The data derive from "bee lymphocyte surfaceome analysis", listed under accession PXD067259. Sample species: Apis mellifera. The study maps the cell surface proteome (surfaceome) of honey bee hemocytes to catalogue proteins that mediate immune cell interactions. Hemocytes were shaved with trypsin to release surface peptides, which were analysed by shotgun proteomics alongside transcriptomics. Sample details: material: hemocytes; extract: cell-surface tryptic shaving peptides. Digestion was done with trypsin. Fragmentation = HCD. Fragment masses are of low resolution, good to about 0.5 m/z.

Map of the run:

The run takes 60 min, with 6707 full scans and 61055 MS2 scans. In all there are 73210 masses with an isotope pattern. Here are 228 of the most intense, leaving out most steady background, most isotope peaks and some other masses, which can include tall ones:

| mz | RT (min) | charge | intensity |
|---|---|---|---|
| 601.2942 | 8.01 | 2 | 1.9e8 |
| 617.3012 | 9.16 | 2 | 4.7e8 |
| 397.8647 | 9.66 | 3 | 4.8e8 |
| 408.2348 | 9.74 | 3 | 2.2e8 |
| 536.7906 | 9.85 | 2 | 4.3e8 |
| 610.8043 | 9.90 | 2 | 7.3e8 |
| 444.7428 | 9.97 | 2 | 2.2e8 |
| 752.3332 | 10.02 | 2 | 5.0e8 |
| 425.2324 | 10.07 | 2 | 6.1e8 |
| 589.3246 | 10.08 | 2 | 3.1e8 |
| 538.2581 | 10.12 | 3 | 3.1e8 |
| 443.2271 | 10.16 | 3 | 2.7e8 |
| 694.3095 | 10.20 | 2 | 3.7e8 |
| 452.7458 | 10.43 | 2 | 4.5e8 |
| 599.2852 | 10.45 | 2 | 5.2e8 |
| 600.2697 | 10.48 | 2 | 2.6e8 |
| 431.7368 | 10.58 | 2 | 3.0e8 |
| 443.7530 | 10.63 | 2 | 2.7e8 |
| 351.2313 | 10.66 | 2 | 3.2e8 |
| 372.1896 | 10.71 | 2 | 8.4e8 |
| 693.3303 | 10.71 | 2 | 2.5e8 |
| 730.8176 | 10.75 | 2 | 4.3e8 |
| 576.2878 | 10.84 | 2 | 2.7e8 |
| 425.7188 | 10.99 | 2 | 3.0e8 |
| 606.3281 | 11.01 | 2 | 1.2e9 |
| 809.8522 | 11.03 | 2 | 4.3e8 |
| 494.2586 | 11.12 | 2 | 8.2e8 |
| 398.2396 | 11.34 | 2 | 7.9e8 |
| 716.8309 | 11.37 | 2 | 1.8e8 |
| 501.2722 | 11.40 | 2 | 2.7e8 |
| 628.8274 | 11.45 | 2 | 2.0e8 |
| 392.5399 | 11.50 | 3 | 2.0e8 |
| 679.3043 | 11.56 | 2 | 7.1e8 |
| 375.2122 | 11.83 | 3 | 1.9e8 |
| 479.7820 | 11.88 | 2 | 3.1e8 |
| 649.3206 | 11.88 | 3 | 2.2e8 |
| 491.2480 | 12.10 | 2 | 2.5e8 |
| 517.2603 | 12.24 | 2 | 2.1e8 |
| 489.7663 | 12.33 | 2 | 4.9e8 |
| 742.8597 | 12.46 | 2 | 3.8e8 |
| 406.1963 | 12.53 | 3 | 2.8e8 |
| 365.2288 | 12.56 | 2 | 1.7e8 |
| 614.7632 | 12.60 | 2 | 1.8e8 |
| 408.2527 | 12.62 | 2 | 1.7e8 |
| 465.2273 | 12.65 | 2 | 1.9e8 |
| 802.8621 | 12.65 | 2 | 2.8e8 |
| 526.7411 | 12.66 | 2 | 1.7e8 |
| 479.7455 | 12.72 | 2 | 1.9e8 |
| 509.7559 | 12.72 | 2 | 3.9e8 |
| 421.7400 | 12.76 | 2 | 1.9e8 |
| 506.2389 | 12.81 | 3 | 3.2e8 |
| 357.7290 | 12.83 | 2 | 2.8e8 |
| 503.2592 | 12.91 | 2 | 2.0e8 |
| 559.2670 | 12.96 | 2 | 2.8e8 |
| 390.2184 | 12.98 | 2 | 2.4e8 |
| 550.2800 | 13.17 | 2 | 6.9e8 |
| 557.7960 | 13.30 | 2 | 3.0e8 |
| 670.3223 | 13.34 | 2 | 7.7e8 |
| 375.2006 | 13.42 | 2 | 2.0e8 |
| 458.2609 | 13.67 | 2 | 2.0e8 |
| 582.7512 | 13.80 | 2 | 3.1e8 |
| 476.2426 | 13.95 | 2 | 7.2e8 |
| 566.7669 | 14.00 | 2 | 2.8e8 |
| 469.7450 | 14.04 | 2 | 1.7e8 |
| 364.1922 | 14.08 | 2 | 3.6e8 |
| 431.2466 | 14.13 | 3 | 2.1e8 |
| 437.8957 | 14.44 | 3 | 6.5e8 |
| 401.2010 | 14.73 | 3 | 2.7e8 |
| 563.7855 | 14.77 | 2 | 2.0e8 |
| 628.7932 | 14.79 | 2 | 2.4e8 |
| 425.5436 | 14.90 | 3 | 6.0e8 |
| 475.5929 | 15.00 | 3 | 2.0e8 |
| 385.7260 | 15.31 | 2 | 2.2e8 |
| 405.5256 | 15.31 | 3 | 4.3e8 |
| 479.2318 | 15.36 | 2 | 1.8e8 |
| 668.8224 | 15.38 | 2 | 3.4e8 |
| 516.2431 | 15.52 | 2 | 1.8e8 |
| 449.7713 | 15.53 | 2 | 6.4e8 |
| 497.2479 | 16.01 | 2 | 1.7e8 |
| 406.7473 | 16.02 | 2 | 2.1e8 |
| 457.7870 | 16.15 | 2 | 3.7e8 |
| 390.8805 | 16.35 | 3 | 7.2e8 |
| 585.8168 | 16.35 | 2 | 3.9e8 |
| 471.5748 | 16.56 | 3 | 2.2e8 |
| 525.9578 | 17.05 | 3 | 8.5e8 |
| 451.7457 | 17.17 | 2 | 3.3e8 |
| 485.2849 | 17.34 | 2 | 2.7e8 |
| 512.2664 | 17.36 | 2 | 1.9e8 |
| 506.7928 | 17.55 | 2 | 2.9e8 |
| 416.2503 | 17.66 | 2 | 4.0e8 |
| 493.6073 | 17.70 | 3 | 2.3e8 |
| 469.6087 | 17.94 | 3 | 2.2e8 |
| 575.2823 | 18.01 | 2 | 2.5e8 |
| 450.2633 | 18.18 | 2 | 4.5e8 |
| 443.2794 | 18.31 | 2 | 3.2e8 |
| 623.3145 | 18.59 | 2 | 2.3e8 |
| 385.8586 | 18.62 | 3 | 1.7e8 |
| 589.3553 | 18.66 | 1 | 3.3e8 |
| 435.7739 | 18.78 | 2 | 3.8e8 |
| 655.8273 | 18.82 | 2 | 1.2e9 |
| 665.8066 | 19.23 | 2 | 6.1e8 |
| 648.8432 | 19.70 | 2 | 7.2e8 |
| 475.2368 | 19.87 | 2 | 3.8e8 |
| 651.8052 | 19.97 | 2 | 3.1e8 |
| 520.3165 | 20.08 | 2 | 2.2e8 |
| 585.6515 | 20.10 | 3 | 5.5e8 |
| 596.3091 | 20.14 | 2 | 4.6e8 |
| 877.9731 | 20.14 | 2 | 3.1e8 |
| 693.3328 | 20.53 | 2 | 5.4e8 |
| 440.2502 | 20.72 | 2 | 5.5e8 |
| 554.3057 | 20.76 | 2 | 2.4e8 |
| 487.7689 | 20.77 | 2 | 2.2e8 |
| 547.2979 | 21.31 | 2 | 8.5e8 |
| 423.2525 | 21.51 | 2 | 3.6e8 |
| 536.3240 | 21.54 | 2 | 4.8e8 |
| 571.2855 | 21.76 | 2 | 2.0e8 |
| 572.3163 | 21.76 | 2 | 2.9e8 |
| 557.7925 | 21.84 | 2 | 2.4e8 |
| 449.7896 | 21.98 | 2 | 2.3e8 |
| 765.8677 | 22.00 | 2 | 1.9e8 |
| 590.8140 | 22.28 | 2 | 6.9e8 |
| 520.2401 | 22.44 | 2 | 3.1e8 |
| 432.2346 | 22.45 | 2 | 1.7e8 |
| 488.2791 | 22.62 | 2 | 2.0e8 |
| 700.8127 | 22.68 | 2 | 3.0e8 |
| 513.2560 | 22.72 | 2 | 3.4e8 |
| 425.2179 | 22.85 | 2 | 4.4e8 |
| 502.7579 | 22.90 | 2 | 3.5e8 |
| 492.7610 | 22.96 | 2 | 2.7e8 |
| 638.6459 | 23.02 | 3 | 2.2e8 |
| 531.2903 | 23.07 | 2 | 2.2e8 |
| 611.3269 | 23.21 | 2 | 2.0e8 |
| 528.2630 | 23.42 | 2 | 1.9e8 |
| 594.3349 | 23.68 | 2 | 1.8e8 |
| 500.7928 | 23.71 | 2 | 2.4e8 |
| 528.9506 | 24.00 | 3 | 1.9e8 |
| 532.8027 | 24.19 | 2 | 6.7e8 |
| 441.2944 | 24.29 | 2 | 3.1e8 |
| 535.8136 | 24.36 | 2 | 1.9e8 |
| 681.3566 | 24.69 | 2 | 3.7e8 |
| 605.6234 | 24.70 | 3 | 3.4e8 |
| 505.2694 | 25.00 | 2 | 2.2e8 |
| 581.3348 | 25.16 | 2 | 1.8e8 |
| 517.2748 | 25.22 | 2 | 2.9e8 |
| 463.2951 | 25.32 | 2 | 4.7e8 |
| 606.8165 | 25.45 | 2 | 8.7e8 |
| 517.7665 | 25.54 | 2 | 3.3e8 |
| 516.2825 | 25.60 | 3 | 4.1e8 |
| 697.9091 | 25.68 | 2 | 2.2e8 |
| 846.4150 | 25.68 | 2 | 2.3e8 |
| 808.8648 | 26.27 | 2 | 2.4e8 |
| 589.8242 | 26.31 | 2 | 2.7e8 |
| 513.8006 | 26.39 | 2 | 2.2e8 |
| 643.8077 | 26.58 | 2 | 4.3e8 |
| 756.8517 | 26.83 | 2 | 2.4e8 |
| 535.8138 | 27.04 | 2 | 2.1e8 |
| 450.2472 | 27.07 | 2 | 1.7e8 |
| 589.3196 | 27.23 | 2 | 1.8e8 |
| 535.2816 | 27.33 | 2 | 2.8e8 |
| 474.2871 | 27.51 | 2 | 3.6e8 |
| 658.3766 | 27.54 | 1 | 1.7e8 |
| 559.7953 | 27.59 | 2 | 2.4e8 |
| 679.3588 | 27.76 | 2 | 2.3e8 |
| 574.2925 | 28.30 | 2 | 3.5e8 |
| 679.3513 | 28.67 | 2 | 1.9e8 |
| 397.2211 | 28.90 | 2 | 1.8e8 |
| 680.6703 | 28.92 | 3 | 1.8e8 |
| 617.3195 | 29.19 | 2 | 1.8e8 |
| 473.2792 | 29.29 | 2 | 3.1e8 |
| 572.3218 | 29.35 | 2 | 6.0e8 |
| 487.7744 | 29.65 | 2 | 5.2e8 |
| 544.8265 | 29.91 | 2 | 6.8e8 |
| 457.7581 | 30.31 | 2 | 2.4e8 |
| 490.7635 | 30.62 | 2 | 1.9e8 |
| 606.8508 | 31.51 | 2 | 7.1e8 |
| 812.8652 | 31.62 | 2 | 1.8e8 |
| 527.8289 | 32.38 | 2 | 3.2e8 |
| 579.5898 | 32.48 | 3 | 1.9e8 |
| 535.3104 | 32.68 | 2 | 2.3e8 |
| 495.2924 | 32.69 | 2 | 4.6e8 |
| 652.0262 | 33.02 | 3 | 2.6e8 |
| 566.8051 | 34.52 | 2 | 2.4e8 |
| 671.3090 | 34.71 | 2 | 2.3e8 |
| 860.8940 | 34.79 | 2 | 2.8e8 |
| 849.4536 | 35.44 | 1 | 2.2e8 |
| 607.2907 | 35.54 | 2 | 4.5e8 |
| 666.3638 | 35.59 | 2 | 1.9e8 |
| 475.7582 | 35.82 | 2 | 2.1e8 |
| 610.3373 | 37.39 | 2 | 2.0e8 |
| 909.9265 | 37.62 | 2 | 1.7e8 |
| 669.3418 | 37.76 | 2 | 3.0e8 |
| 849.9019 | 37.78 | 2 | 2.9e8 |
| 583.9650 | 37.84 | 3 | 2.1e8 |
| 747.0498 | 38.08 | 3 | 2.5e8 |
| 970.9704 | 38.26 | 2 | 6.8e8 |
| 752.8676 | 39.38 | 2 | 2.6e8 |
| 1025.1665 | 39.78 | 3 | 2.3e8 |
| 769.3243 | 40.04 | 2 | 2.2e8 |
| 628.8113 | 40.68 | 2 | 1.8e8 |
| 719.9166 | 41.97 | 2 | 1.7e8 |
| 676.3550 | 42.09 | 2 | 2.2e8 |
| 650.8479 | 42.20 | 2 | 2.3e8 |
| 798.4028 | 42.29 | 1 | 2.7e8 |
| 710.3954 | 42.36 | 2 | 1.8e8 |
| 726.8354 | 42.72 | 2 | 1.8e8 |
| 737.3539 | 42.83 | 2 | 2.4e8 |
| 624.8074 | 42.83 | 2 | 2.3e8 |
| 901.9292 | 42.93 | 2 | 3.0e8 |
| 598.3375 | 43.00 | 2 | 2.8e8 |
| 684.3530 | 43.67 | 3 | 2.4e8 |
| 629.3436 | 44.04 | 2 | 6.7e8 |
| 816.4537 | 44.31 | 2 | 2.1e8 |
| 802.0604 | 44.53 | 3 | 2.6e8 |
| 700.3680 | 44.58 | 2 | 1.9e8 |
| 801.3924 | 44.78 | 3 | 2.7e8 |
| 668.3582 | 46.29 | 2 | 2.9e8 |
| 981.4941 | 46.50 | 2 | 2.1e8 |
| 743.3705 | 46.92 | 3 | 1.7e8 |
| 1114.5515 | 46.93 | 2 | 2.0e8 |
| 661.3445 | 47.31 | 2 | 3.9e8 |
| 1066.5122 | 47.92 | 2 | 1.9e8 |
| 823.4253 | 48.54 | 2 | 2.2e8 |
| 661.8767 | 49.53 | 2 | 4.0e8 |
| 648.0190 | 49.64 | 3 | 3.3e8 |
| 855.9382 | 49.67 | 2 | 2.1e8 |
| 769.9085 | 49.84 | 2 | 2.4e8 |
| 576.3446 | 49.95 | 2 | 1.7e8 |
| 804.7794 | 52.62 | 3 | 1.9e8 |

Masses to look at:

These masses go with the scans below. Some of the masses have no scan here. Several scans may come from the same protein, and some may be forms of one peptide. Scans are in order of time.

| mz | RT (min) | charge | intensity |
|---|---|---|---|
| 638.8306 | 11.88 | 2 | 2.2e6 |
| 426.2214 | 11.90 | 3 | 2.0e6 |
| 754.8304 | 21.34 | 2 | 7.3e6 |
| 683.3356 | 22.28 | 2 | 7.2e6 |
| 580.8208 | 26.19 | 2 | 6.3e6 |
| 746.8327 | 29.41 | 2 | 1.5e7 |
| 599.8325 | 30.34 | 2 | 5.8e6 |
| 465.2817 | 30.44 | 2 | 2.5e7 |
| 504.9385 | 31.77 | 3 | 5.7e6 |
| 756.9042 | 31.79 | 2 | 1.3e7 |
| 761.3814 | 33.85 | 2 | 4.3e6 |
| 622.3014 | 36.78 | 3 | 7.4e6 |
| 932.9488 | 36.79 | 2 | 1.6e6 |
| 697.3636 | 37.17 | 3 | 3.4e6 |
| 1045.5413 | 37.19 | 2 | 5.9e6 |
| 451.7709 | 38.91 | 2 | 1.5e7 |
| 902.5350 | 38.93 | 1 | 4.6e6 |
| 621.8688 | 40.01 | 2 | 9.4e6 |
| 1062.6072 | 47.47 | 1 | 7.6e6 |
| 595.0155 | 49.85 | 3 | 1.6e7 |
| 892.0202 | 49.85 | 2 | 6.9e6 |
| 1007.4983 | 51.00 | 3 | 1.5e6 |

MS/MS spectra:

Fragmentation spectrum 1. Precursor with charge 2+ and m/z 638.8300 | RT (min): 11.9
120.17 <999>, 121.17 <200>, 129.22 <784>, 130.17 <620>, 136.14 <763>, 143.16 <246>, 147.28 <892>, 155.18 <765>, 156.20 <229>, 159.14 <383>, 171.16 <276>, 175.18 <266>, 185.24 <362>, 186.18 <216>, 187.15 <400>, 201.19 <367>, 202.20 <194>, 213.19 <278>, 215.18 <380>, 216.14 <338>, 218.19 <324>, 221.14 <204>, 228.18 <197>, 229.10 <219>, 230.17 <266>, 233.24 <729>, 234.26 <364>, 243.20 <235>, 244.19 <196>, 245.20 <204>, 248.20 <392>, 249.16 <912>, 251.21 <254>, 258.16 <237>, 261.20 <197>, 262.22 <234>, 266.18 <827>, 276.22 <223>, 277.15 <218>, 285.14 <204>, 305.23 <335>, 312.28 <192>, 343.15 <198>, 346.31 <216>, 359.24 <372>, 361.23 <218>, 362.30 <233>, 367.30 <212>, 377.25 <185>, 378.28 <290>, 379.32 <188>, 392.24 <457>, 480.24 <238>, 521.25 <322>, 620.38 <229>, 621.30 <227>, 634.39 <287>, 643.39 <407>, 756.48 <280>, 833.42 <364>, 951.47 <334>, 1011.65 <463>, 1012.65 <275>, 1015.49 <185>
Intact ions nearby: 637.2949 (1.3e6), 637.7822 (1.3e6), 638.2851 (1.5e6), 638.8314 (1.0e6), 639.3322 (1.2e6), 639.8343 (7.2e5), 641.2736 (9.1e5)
Annotated peaks:
y1-H2O: 129.22
imm Y: 136.14
y1: 147.28
y2: 218.19
b2-H2O: 248.20
b2-NH3: 249.16
y5++: 261.20
b2: 266.18
y3: 305.23
b3: 367.30
y4: 392.24
b4: 480.24
y5: 521.25
y6: 634.39
b5: 643.39
b6: 756.48
y9: 1011.65
y9 M+1: 1012.65
Call: HQTLYIESSAK
Confidence: very high, 99%
Close rivals: -

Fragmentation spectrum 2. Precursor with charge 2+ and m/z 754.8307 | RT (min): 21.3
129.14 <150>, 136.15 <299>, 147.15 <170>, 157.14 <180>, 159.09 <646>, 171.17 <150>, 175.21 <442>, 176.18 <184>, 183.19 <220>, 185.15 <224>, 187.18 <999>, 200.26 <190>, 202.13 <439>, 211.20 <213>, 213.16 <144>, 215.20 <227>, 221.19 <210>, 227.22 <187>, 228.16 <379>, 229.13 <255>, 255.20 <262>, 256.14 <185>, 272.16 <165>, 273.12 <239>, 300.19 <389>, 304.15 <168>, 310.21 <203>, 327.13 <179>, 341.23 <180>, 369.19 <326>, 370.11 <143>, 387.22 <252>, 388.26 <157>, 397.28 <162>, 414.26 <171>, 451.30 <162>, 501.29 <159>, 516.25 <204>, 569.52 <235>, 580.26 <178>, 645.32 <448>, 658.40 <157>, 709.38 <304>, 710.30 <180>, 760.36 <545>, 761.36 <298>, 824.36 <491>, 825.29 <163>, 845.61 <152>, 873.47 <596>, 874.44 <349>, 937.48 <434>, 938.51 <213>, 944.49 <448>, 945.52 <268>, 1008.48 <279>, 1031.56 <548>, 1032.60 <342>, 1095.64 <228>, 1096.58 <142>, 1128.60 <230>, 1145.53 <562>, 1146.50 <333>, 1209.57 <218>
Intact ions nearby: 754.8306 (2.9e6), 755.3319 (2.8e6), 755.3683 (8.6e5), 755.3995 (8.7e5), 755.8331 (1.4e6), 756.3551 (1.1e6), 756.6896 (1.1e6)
Annotated peaks:
y1-H2O: 157.14
a2: 159.09
y1: 175.21
b2: 187.18
a3: 272.16
b3: 300.19
y2: 304.15
b4-NH3: 397.28
b4: 414.26
y3: 451.30
b5: 501.29
y4: 580.26
y5: 709.38
y5 M+1: 710.30
y6: 824.36
y6 M+1: 825.29
y7: 937.48
y7 M+1: 938.51
y8: 1008.48
y9: 1095.64
y9 M+1: 1096.58
y10: 1209.57
Call: DALNSALDEEM[+15.9949]ER
Confidence: very high, 99%
Close rivals: -

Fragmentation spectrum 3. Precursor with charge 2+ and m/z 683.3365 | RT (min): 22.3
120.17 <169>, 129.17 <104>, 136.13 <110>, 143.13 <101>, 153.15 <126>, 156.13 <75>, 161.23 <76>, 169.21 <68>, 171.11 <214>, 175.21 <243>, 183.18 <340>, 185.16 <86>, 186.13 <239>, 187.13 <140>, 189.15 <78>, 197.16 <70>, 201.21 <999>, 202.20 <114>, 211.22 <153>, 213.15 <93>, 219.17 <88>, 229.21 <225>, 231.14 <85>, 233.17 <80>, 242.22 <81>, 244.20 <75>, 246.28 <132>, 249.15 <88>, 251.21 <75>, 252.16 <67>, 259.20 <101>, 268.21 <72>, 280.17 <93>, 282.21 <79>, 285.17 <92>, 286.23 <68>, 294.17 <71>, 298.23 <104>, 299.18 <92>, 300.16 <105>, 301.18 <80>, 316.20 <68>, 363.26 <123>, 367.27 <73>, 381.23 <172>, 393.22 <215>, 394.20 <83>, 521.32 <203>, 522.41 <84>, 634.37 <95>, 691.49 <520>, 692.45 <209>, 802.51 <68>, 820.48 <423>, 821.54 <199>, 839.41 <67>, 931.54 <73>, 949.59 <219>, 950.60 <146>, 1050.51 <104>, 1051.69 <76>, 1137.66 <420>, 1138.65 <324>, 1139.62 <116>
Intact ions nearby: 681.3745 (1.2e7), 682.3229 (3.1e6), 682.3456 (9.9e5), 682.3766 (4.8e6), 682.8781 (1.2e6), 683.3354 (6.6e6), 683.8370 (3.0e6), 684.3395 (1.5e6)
Annotated peaks:
imm F: 120.17
y1: 175.21
a2: 201.21
b2-H2O: 211.22
b2: 229.21
y2: 246.28
b3-H2O: 298.23
b3: 316.20
y3: 393.22
y4: 521.32
y4 M+1: 522.41
y5: 634.37
y6: 691.49
y6 M+1: 692.45
y7-H2O: 802.51
y7: 820.48
y7 M+1: 821.54
y8-H2O: 931.54
y8: 949.59
y8 M+1: 950.60
y9: 1050.51
y9 M+1: 1051.69
y10: 1137.66
y10 M+1: 1138.65
Call: EVSTEEGLQFAR
Confidence: very high, 99%
Close rivals: -

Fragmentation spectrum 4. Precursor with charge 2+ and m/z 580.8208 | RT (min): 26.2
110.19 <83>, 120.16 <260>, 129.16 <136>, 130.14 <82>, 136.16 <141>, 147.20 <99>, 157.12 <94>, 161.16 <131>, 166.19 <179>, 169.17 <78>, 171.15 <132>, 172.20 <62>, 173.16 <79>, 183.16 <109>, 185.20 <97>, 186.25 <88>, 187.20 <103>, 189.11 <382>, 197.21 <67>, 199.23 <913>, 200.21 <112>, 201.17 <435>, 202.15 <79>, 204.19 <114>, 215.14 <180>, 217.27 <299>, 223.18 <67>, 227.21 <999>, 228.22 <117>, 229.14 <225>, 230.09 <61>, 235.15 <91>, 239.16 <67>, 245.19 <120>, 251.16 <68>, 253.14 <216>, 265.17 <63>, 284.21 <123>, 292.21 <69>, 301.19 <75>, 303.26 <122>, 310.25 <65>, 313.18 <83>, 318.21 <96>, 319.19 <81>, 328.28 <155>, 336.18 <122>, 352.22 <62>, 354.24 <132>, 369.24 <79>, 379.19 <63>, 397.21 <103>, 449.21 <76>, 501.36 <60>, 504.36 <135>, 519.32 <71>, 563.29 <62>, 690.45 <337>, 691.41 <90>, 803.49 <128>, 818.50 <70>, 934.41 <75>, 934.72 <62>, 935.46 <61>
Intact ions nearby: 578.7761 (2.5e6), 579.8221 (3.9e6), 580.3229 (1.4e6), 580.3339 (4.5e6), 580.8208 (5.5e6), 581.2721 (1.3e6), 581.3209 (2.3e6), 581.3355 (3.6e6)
Annotated peaks:
y1-H2O: 129.16
y1: 147.20
y2-NH3: 187.20
a2: 199.23
y2: 204.19
b2: 227.21
y3: 303.26
y5: 504.36
y7: 690.45
y7 M+1: 691.41
y8: 803.49
y9: 934.41
Call: LLMIGESNVGK
Confidence: very high, 99%
Close rivals: -

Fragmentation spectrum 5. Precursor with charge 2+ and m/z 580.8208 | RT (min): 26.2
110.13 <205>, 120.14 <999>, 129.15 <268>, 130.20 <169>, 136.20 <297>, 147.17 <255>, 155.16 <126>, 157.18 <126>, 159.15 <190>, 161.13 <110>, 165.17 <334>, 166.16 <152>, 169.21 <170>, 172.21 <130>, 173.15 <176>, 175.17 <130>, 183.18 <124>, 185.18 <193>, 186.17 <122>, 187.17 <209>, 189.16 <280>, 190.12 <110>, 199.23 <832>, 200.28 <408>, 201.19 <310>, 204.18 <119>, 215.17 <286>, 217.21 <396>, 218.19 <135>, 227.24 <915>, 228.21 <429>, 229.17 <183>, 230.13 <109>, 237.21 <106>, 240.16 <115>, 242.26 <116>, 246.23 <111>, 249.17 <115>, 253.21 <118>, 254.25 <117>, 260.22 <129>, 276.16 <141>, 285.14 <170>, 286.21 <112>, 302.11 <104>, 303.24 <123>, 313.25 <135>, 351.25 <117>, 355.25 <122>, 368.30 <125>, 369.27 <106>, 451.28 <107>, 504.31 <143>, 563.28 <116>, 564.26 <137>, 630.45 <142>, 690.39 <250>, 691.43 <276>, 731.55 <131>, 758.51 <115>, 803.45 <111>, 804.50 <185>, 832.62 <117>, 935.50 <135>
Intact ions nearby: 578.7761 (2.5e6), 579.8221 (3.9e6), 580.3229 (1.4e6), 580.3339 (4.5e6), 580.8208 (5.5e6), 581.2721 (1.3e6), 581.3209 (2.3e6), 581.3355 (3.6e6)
Same precursor as scan 4 and at about the same time. The peaks in common include scan 4's b2, y1, y2, y3, y5, y7 and y8.
Annotated peaks:
y1-H2O: 129.15
y1: 147.17
y2-NH3: 187.17
a2: 199.23
y2: 204.18
b2: 227.24
y3-H2O: 285.14
y3: 303.24
y5: 504.31
y7: 690.39
y8: 803.45
Call: LLMIGESNVGK
Confidence: very high, 99%
Close rivals: -

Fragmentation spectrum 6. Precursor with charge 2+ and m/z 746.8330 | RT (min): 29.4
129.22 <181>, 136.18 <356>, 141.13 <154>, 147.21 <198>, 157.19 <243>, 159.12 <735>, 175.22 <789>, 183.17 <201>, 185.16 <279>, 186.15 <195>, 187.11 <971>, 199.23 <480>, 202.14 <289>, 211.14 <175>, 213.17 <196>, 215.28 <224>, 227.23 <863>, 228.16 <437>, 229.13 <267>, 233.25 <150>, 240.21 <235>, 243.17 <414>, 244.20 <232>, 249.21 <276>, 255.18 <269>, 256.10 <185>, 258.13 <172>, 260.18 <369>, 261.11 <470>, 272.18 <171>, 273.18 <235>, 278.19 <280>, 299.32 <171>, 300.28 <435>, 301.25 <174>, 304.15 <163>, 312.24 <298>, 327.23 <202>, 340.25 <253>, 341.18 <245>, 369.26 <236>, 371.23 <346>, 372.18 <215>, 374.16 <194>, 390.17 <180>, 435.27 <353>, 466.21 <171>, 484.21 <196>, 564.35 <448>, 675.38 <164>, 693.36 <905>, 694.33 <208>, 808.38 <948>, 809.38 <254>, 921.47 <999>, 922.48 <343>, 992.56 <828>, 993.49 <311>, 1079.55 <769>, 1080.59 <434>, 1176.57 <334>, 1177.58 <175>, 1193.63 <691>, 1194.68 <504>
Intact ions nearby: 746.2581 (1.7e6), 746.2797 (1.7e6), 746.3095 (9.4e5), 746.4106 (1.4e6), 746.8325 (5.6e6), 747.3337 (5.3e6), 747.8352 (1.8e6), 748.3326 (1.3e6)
Relative to scan 2, the neutral mass is about 16.00 Da lighter. Recurring here: scan 2's b2, b3, y1 and y2. Shifted by that mass: that scan's y3 to 435.27, y4 to 564.35, y5 to 693.36, y6 to 808.38, y7 to 921.47.
Annotated peaks:
y1-H2O: 157.19
a2: 159.12
y1: 175.22
b2: 187.11
a3: 272.18
b3: 300.28
y2: 304.15
y3: 435.27
b5-NH3: 484.21
y4: 564.35
y5-H2O: 675.38
y5: 693.36
y5 M+1: 694.33
y6: 808.38
y6 M+1: 809.38
y7: 921.47
y7 M+1: 922.48
y8: 992.56
y8 M+1: 993.49
y9: 1079.55
y9 M+1: 1080.59
y10: 1193.63
y10 M+1: 1194.68
Call: DALNSALDEEMER
Confidence: very high, 99%
Close rivals: -

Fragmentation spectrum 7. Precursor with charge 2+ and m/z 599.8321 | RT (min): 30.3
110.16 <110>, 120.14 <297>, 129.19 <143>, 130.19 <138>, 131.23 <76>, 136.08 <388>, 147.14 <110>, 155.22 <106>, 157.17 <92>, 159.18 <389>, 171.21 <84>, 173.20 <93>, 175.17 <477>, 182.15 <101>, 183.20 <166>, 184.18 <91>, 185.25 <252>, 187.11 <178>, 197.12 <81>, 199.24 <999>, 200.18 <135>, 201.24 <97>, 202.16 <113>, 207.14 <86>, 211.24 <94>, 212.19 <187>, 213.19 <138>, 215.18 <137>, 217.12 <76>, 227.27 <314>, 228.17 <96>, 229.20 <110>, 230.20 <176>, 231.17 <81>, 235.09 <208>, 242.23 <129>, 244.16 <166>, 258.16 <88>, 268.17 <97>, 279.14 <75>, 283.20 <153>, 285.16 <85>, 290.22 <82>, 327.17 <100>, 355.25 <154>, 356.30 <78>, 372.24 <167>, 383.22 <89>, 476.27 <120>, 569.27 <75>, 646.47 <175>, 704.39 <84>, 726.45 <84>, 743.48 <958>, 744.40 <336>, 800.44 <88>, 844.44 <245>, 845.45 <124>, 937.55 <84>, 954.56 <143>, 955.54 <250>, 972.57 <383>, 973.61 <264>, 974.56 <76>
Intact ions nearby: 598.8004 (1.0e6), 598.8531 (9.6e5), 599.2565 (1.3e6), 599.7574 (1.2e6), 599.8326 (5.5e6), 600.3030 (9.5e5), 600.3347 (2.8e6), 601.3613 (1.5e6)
Annotated peaks:
y1-H2O: 157.17
imm W: 159.18
y1: 175.17
a2: 199.24
b2: 227.27
y2: 290.22
b3: 355.25
y6++: 372.24
y3: 476.27
y5: 646.47
y6-NH3: 726.45
y6: 743.48
y6 M+1: 744.40
y7: 844.44
y7 M+1: 845.45
y8-H2O: 954.56
y8-NH3: 955.54
y8: 972.57
y8 M+1: 973.61
Call: IIQTPGLWDR
Confidence: very high, 99%
Close rivals: -

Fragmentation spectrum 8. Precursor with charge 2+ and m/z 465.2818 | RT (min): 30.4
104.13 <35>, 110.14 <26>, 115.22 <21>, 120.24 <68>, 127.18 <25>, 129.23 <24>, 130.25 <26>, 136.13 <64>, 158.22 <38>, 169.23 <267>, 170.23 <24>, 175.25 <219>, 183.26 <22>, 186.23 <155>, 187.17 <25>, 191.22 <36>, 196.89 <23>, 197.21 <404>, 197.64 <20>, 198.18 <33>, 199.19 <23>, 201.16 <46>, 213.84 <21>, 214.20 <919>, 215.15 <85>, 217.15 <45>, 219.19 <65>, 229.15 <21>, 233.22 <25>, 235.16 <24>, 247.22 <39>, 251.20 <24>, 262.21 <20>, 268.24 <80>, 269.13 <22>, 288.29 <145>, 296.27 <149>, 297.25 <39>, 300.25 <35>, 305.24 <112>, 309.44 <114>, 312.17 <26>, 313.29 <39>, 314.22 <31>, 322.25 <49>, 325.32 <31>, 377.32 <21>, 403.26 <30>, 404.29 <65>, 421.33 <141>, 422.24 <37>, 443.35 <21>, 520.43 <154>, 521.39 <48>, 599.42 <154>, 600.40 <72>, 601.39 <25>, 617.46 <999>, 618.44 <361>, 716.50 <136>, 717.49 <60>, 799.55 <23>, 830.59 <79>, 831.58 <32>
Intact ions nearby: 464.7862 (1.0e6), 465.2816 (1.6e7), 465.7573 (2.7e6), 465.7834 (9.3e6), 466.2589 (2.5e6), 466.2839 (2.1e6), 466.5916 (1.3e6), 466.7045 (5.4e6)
Annotated peaks:
imm F: 120.24
y1-NH3: 158.22
y1: 175.25
a2: 186.23
b2-NH3: 197.21
b2: 214.20
b3-NH3: 296.27
y2-NH3: 305.24
y5++: 309.44
b3: 313.29
y2: 322.25
y3-NH3: 404.29
y3: 421.33
y3 M+1: 422.24
y4: 520.43
y4 M+1: 521.39
y5-H2O: 599.42
y5: 617.46
y5 M+1: 618.44
y6: 716.50
y6 M+1: 717.49
y7: 830.59
y7 M+1: 831.58
Call: VNVPVVFR
Confidence: very high, 99%
Close rivals: -

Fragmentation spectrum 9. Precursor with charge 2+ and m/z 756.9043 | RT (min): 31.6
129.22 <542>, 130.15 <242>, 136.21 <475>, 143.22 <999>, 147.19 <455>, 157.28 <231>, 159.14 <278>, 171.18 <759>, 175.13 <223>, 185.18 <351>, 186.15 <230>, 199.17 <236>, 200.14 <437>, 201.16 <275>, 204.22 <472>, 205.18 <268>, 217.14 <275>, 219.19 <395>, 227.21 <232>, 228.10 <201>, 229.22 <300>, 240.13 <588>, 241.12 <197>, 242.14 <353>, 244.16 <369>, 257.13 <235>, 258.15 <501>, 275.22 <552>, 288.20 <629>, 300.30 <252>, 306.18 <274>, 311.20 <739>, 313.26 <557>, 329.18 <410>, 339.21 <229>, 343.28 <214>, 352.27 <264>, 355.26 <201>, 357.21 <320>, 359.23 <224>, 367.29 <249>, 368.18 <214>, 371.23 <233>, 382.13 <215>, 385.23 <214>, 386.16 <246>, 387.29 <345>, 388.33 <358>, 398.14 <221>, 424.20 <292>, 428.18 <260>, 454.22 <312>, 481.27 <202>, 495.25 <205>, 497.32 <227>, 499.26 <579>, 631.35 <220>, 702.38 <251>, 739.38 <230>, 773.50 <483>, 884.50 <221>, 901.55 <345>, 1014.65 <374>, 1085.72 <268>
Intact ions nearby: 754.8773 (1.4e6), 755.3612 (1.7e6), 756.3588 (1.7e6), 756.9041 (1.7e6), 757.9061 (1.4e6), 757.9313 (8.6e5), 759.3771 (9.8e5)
Annotated peaks:
a2: 143.22
y1: 147.19
b2: 171.18
y2: 204.22
y3-H2O: 257.13
y3: 275.22
b3: 300.30
y8++: 387.29
y4: 388.33
b4: 428.18
b5-H2O: 481.27
b5: 499.26
y6: 631.35
y7: 702.38
y8: 773.50
y9-NH3: 884.50
y9: 901.55
y10: 1014.65
y11: 1085.72
Call: AVEQALQAANELAGK
Confidence: very high, 99%
Close rivals: -

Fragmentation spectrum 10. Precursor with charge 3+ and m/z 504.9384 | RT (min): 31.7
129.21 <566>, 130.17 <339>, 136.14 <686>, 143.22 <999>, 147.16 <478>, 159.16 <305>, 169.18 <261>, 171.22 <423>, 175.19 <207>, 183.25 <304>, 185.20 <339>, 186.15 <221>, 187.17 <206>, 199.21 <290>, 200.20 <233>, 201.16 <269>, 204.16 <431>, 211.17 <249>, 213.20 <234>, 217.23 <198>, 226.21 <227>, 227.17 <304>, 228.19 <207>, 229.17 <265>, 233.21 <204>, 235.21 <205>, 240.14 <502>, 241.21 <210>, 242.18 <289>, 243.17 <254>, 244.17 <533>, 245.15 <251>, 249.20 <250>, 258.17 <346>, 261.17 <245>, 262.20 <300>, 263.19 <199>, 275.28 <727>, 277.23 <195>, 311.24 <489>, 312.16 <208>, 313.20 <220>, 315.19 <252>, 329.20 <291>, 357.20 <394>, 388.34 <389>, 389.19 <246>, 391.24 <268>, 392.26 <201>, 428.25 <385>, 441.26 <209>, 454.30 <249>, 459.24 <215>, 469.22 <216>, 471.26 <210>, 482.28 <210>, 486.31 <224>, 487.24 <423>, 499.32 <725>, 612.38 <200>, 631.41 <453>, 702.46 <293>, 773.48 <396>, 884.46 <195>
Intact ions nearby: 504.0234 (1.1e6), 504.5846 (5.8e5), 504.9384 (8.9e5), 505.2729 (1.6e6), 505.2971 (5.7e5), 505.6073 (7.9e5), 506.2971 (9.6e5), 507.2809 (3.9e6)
The same neutral mass as scan 9, in a different charge state and at about the same time. The peaks in common include that scan's b4, y1, y2, y3, y4, y6, y7 and y8.
Annotated peaks:
a2: 143.22
y1: 147.16
b2: 171.22
y2: 204.16
y3: 275.28
y4: 388.34
b4: 428.25
b5-NH3: 482.28
b6: 612.38
y6: 631.41
y7: 702.46
y8: 773.48
y9-NH3: 884.46
Call: AVEQALQAANELAGK
Confidence: very high, 99%
Close rivals: -

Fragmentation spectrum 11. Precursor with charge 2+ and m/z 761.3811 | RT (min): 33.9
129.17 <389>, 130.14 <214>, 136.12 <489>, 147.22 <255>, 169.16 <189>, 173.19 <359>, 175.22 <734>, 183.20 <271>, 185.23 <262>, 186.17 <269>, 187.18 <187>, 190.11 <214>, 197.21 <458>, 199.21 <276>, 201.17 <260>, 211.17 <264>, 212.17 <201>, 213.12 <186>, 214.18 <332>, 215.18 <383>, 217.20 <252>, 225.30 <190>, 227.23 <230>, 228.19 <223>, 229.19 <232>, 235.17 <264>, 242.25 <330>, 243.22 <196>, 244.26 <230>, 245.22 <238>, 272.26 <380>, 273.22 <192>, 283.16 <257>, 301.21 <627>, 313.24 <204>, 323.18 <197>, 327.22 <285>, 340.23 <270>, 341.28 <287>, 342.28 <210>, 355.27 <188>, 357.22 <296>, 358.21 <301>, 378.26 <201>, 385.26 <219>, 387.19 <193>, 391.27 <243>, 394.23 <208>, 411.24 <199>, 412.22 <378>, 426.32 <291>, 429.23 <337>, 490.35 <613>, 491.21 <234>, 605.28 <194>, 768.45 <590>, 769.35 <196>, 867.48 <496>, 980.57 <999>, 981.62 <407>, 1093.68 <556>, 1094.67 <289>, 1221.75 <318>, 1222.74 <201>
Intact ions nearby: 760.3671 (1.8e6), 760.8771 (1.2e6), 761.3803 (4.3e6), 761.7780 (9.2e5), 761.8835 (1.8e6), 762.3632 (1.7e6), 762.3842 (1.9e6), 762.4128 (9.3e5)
Annotated peaks:
imm Y: 136.12
b2: 173.19
y1: 175.22
y2-H2O: 272.26
b3-H2O: 283.16
b3: 301.21
b4-H2O: 340.23
b4-NH3: 341.28
b4: 358.21
y3: 391.27
b5-H2O: 411.24
b5-NH3: 412.22
b5: 429.23
y4: 490.35
y4 M+1: 491.21
y5: 605.28
y6: 768.45
y6 M+1: 769.35
y7: 867.48
y8: 980.57
y8 M+1: 981.62
y9: 1093.68
y9 M+1: 1094.67
y11: 1221.75
y11 M+1: 1222.74
Call: DGQGAILVYDVTDR
Confidence: very high, 99%
Close rivals: -

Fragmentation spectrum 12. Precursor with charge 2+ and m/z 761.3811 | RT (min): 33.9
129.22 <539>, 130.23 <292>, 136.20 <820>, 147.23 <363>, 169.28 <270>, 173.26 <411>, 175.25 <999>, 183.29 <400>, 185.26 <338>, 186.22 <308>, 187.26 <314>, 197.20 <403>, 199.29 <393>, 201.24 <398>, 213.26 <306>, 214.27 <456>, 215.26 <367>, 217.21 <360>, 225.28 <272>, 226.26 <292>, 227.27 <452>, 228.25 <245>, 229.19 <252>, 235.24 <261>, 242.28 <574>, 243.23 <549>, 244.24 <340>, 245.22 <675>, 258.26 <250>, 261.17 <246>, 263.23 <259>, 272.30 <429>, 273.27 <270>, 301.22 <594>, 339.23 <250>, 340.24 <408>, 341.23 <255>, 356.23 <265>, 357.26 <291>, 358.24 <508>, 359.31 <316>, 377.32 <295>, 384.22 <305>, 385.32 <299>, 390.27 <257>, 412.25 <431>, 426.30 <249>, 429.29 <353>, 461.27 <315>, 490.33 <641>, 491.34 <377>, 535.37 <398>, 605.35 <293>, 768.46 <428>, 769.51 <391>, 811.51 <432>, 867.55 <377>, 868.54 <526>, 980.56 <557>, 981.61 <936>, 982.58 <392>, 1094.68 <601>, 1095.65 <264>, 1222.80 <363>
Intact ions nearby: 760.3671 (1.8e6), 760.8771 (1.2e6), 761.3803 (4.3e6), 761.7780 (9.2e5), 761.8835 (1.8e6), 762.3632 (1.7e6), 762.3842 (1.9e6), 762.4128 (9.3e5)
Same precursor as scan 11 and at about the same time. Shared peaks include scan 11's b4, b5, y1, y4, y5, y6, y7 and y8.
Annotated peaks:
imm Y: 136.20
b2: 173.26
y1: 175.25
b3: 301.22
b4-H2O: 340.24
b4: 358.24
b5-NH3: 412.25
b5: 429.29
y4: 490.33
y5: 605.35
y6: 768.46
y7: 867.55
y8: 980.56
Call: DGQGAILVYDVTDR
Confidence: very high, 99%
Close rivals: -

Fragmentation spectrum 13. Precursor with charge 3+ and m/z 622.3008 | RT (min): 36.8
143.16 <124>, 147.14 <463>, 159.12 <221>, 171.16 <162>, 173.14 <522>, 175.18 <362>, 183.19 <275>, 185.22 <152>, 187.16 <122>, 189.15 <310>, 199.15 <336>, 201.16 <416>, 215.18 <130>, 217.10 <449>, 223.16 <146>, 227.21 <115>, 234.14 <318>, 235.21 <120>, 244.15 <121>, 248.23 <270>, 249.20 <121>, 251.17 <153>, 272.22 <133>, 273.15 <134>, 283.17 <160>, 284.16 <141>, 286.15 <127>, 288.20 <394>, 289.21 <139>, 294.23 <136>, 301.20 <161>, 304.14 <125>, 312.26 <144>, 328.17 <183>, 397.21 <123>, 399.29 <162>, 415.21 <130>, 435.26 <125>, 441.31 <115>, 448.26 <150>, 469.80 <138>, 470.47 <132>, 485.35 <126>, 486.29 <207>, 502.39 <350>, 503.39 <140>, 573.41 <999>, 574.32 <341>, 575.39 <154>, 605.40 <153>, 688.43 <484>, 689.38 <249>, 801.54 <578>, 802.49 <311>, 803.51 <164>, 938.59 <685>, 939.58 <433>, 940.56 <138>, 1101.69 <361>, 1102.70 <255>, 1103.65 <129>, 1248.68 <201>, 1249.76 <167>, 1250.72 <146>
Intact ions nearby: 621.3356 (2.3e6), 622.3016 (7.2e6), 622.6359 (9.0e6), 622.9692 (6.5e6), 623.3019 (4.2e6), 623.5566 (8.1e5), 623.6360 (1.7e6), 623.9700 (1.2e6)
Annotated peaks:
a2: 173.14
y1: 175.18
b2-H2O: 183.19
b2: 201.16
y2-H2O: 288.20
b3-H2O: 312.26
b4-H2O: 399.29
y8++: 469.80
y4-NH3: 485.35
y4: 502.39
y4 M+1: 503.39
y5: 573.41
y5 M+1: 574.32
y6: 688.43
y6 M+1: 689.38
y7: 801.54
y7 M+1: 802.49
y8: 938.59
y8 M+1: 939.58
y9: 1101.69
y9 M+1: 1102.70
y10: 1248.68
y10 M+1: 1249.76
Call: ISESEAFYHLDAPVMR
Confidence: very high, 99%
Close rivals: -

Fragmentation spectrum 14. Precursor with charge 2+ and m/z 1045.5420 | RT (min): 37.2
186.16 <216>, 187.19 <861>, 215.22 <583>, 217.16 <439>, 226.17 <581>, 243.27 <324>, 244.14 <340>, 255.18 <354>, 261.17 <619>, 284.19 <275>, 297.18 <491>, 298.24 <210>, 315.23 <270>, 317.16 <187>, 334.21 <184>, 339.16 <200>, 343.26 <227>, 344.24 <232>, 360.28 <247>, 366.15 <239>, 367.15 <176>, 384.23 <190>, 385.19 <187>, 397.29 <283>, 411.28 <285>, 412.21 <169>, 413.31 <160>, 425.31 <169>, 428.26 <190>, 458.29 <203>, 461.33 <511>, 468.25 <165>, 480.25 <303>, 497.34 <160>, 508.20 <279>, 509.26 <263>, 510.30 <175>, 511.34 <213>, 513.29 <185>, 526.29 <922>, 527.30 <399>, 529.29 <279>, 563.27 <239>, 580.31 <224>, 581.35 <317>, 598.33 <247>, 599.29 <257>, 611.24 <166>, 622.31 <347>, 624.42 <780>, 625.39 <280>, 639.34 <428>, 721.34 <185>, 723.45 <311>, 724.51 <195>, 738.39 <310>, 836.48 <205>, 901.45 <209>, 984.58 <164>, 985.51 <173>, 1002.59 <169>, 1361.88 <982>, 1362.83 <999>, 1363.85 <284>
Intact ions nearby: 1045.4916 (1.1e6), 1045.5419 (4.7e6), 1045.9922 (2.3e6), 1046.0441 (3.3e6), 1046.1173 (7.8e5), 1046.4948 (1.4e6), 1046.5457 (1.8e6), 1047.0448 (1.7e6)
Annotated peaks:
a2: 187.19
b2: 215.22
y2-H2O: 243.27
y2-NH3: 244.14
y2: 261.17
y3-NH3: 343.26
b3: 344.24
y3: 360.28
b4: 458.29
y4: 461.33
b5-H2O: 511.34
b5: 529.29
b6-H2O: 598.33
b6-NH3: 599.29
y5: 624.42
y5 M+1: 625.39
y6: 723.45
y13++: 738.39
y7: 836.48
y12: 1361.88
y12 M+1: 1362.83
Call: TLENASLPQANDIVYTVNK
Confidence: very high, 99%
Close rivals: -

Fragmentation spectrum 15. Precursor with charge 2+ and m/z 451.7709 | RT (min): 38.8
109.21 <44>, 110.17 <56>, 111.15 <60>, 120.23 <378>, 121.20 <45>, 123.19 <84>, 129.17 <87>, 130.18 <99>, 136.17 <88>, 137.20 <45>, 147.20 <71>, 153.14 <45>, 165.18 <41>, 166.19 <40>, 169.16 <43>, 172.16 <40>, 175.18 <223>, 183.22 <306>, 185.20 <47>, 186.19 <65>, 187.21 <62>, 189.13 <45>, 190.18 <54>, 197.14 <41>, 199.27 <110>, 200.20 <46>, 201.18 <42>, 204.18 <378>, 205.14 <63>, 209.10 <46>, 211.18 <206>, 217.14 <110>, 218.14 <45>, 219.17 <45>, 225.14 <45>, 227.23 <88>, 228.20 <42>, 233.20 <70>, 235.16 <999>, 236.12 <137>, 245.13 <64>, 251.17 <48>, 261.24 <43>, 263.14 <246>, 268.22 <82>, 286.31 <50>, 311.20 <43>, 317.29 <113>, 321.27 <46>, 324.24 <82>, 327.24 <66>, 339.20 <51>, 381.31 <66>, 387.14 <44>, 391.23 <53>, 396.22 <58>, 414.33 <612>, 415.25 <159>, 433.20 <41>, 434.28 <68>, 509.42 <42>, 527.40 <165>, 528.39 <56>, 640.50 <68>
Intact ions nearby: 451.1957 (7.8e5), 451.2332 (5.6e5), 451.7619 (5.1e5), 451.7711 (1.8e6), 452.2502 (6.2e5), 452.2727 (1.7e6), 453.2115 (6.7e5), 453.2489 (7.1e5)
Annotated peaks:
imm F: 120.23
y1-H2O: 129.17
y1-NH3: 130.18
y1: 147.20
y2-H2O: 186.19
y2: 204.18
a2: 235.16
b2-H2O: 245.13
b2: 263.14
y3: 317.29
y4: 414.33
y4 M+1: 415.25
y5: 527.40
y5 M+1: 528.39
y6: 640.50
Call: DFILPIGK
Confidence: very high, 98%
Close rivals: -

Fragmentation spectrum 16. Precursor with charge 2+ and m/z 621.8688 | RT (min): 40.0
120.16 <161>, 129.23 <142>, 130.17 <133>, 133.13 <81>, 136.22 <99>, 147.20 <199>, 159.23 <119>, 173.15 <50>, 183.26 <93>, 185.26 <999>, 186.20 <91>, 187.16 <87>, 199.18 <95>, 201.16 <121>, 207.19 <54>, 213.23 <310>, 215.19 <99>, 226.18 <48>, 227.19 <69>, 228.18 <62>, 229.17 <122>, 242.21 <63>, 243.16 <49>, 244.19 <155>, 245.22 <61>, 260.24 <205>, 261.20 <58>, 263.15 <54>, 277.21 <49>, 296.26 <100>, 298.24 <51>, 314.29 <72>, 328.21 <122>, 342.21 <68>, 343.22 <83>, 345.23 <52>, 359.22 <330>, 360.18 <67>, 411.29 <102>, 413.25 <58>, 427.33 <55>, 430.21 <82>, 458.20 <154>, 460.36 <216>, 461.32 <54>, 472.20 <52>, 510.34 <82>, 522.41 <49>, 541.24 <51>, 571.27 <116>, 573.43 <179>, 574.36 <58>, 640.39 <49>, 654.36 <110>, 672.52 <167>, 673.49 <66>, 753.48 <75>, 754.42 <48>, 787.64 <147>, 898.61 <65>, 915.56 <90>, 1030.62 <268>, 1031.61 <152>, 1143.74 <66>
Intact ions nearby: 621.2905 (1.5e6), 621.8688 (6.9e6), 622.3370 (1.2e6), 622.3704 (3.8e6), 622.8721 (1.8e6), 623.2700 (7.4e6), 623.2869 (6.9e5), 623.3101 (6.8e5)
Annotated peaks:
y1-H2O: 129.23
y1: 147.20
a2: 185.26
b2: 213.23
y2-H2O: 242.21
y2: 260.24
b3: 328.21
y3-NH3: 342.21
y3: 359.22
y3 M+1: 360.18
y4: 460.36
y4 M+1: 461.32
b5: 571.27
y5: 573.43
y5 M+1: 574.36
y6: 672.52
y6 M+1: 673.49
y7: 787.64
y8-NH3: 898.61
y8: 915.56
y9: 1030.62
y9 M+1: 1031.61
y10: 1143.74
Call: VLDQDVLTVLK
Confidence: very high, 99%
Close rivals: -

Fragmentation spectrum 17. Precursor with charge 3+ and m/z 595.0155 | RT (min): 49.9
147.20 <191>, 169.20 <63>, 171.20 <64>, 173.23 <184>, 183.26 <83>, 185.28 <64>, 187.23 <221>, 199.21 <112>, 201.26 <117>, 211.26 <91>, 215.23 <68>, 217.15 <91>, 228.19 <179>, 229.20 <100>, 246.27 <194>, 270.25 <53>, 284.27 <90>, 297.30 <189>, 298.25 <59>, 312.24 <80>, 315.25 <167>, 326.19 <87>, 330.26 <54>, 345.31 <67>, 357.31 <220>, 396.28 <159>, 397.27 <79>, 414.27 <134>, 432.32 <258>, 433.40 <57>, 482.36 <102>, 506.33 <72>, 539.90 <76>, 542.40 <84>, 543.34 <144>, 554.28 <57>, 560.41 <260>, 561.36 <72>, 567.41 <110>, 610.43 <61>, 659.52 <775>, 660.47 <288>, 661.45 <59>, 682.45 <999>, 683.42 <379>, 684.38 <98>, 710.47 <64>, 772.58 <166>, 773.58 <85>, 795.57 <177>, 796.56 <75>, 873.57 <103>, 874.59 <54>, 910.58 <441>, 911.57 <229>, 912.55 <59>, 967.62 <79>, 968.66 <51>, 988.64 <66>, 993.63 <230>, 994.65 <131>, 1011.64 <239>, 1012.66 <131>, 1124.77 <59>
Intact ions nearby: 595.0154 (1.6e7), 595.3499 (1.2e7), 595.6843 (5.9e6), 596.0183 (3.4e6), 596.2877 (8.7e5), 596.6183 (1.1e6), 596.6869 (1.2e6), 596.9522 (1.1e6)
Annotated peaks:
y1: 147.20
a2 or y3++: 173.23
b2-H2O: 183.26
b2: 201.26
y2: 246.27
b5++: 284.27
y6++: 330.26
y3: 345.31
b3: 357.31
y4-H2O: 414.27
y4: 432.32
y4 M+1: 433.40
b9++: 506.33
y5-H2O or y10-H2O++: 542.40
y5-NH3: 543.34
y5: 560.41
y5 M+1: 561.36
b5: 567.41
y6: 659.52
y6 M+1: 660.47
b6: 682.45
b6 M+1: 683.42
y7: 772.58
y7 M+1: 773.58
b7: 795.57
b7 M+1: 796.56
y8: 873.57
y8 M+1: 874.59
b8: 910.58
b8 M+1: 911.57
y9: 988.64
b9-H2O: 993.63
b9-H2O M+1: 994.65
b9: 1011.64
b9 M+1: 1012.66
b10: 1124.77
Call: SLRPLDIDTIVQSVVK
Confidence: very high, 99%
Close rivals: -

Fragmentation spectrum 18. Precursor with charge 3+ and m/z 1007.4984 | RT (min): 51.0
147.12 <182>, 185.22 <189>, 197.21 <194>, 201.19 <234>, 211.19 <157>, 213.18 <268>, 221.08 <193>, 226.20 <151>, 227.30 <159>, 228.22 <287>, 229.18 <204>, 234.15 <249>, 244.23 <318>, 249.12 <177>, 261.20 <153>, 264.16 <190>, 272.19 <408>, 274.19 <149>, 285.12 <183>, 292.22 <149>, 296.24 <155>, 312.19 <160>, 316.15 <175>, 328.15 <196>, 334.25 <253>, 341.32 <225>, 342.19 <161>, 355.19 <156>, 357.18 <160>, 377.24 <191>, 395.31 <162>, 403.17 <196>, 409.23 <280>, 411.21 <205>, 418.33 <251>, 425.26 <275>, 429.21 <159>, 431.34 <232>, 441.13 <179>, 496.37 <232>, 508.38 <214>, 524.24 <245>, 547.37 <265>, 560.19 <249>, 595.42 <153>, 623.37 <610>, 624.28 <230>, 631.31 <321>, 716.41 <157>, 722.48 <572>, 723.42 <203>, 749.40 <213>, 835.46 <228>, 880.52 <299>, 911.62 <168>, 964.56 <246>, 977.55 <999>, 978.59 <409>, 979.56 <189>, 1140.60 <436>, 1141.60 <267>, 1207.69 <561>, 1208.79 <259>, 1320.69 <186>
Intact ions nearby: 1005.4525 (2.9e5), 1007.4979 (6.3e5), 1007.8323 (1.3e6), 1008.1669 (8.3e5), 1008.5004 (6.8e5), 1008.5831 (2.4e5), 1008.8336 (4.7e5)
Annotated peaks:
y1: 147.12
a2: 185.22
b2: 213.18
y2: 234.15
y5++: 274.19
b3: 328.15
y4: 418.33
b4: 425.26
b5: 524.24
y5: 547.37
a6: 595.42
b6: 623.37
b6 M+1: 624.28
b7: 722.48
b7 M+1: 723.42
y7: 749.40
b8: 835.46
y8: 880.52
b9: 964.56
y9: 977.55
y9 M+1: 978.59
y10: 1140.60
y10 M+1: 1141.60
b11: 1207.69
b11 M+1: 1208.79
b12: 1320.69
Call: DPDPVVVLENEILYGVQYPMSDEALSK
Confidence: very high, 99%
Close rivals: -

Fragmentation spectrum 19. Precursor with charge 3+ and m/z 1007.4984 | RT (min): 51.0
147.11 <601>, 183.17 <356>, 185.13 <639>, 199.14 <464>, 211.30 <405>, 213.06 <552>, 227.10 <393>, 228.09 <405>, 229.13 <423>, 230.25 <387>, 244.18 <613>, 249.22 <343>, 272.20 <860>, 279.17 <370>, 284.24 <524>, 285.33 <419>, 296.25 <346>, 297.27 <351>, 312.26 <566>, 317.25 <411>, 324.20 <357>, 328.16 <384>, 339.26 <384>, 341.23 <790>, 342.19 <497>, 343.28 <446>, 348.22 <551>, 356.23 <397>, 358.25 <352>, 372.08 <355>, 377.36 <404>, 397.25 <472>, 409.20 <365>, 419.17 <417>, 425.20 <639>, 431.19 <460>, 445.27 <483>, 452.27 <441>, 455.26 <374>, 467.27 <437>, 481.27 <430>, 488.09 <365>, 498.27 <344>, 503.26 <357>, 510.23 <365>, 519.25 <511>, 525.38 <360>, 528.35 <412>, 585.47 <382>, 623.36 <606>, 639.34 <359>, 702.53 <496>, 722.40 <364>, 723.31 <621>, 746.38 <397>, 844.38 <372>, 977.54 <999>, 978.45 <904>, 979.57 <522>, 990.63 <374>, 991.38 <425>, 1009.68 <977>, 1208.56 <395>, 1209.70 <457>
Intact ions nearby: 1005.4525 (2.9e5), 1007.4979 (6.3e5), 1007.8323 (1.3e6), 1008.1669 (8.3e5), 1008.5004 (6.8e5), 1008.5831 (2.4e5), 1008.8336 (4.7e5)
The same precursor as scan 18 and at about the same time. Recurring here: that scan's b2, b3, b4, b6, b7, y1 and y9.
Annotated peaks:
y1: 147.11
a2: 185.13
b2: 213.06
b3: 328.16
b4: 425.20
b6: 623.36
b7: 722.40
y9: 977.54
Call: DPDPVVVLENEILYGVQYPMSDEALSK
Confidence: high, 90%
Close rivals: -

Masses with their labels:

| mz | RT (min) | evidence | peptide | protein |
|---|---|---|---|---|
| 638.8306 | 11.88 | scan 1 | HQTLYIESSAK | small monomeric GTPase (A0A7M7ILQ0) |
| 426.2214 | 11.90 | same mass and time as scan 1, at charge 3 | HQTLYIESSAK | small monomeric GTPase (A0A7M7ILQ0) |
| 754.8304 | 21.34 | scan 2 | DALNSALDEEM[+15.9949]ER | PDHB |
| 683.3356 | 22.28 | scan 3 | EVSTEEGLQFAR | small monomeric GTPase (A0A7M7ILQ0) |
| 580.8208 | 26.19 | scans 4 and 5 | LLMIGESNVGK | small monomeric GTPase (A0A7M7ILQ0) |
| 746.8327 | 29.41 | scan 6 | DALNSALDEEMER | PDHB |
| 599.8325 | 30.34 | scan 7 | IIQTPGLWDR | small monomeric GTPase (A0A7M7ILQ0) |
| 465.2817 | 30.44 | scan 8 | VNVPVVFR | PDHB |
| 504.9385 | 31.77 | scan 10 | AVEQALQAANELAGK | PDHB |
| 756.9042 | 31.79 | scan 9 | AVEQALQAANELAGK | PDHB |
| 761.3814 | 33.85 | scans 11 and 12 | DGQGAILVYDVTDR | small monomeric GTPase (A0A7M7ILQ0) |
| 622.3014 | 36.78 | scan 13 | ISESEAFYHLDAPVMR | PDHB |
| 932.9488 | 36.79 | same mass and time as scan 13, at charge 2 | ISESEAFYHLDAPVMR | PDHB |
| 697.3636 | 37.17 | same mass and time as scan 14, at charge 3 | TLENASLPQANDIVYTVNK | PDHB |
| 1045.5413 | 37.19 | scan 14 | TLENASLPQANDIVYTVNK | PDHB |
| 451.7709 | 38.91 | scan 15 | DFILPIGK | PDHB |
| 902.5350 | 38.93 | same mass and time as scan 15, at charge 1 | DFILPIGK | PDHB |
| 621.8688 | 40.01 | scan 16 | VLDQDVLTVLK | small monomeric GTPase (A0A7M7ILQ0) |
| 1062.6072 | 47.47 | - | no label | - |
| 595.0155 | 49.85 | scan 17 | SLRPLDIDTIVQSVVK | PDHB |
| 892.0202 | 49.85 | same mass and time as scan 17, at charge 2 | SLRPLDIDTIVQSVVK | PDHB |
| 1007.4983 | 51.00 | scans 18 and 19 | DPDPVVVLENEILYGVQYPMSDEALSK | PDHB |

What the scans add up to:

- Scans 1, 3, 4, 5, 7, 11, 12 and 16: 6 peptides of small monomeric GTPase (409388, A0A7M7ILQ0). These scans cover residues 2-23, 82-95, 132-143, 145-155 and 171-180 of its 223 residues.
- Scans 2, 6, 8, 9, 10, 13, 14, 15, 17, 18 and 19: 8 peptides of Pyruvate dehydrogenase E1 component subunit beta (PDHB, A0A7M6UMZ6). These scans cover residues 29-41, 130-137, 185-219, 237-251, 262-277, 301-316 and 329-347 of its 353 residues.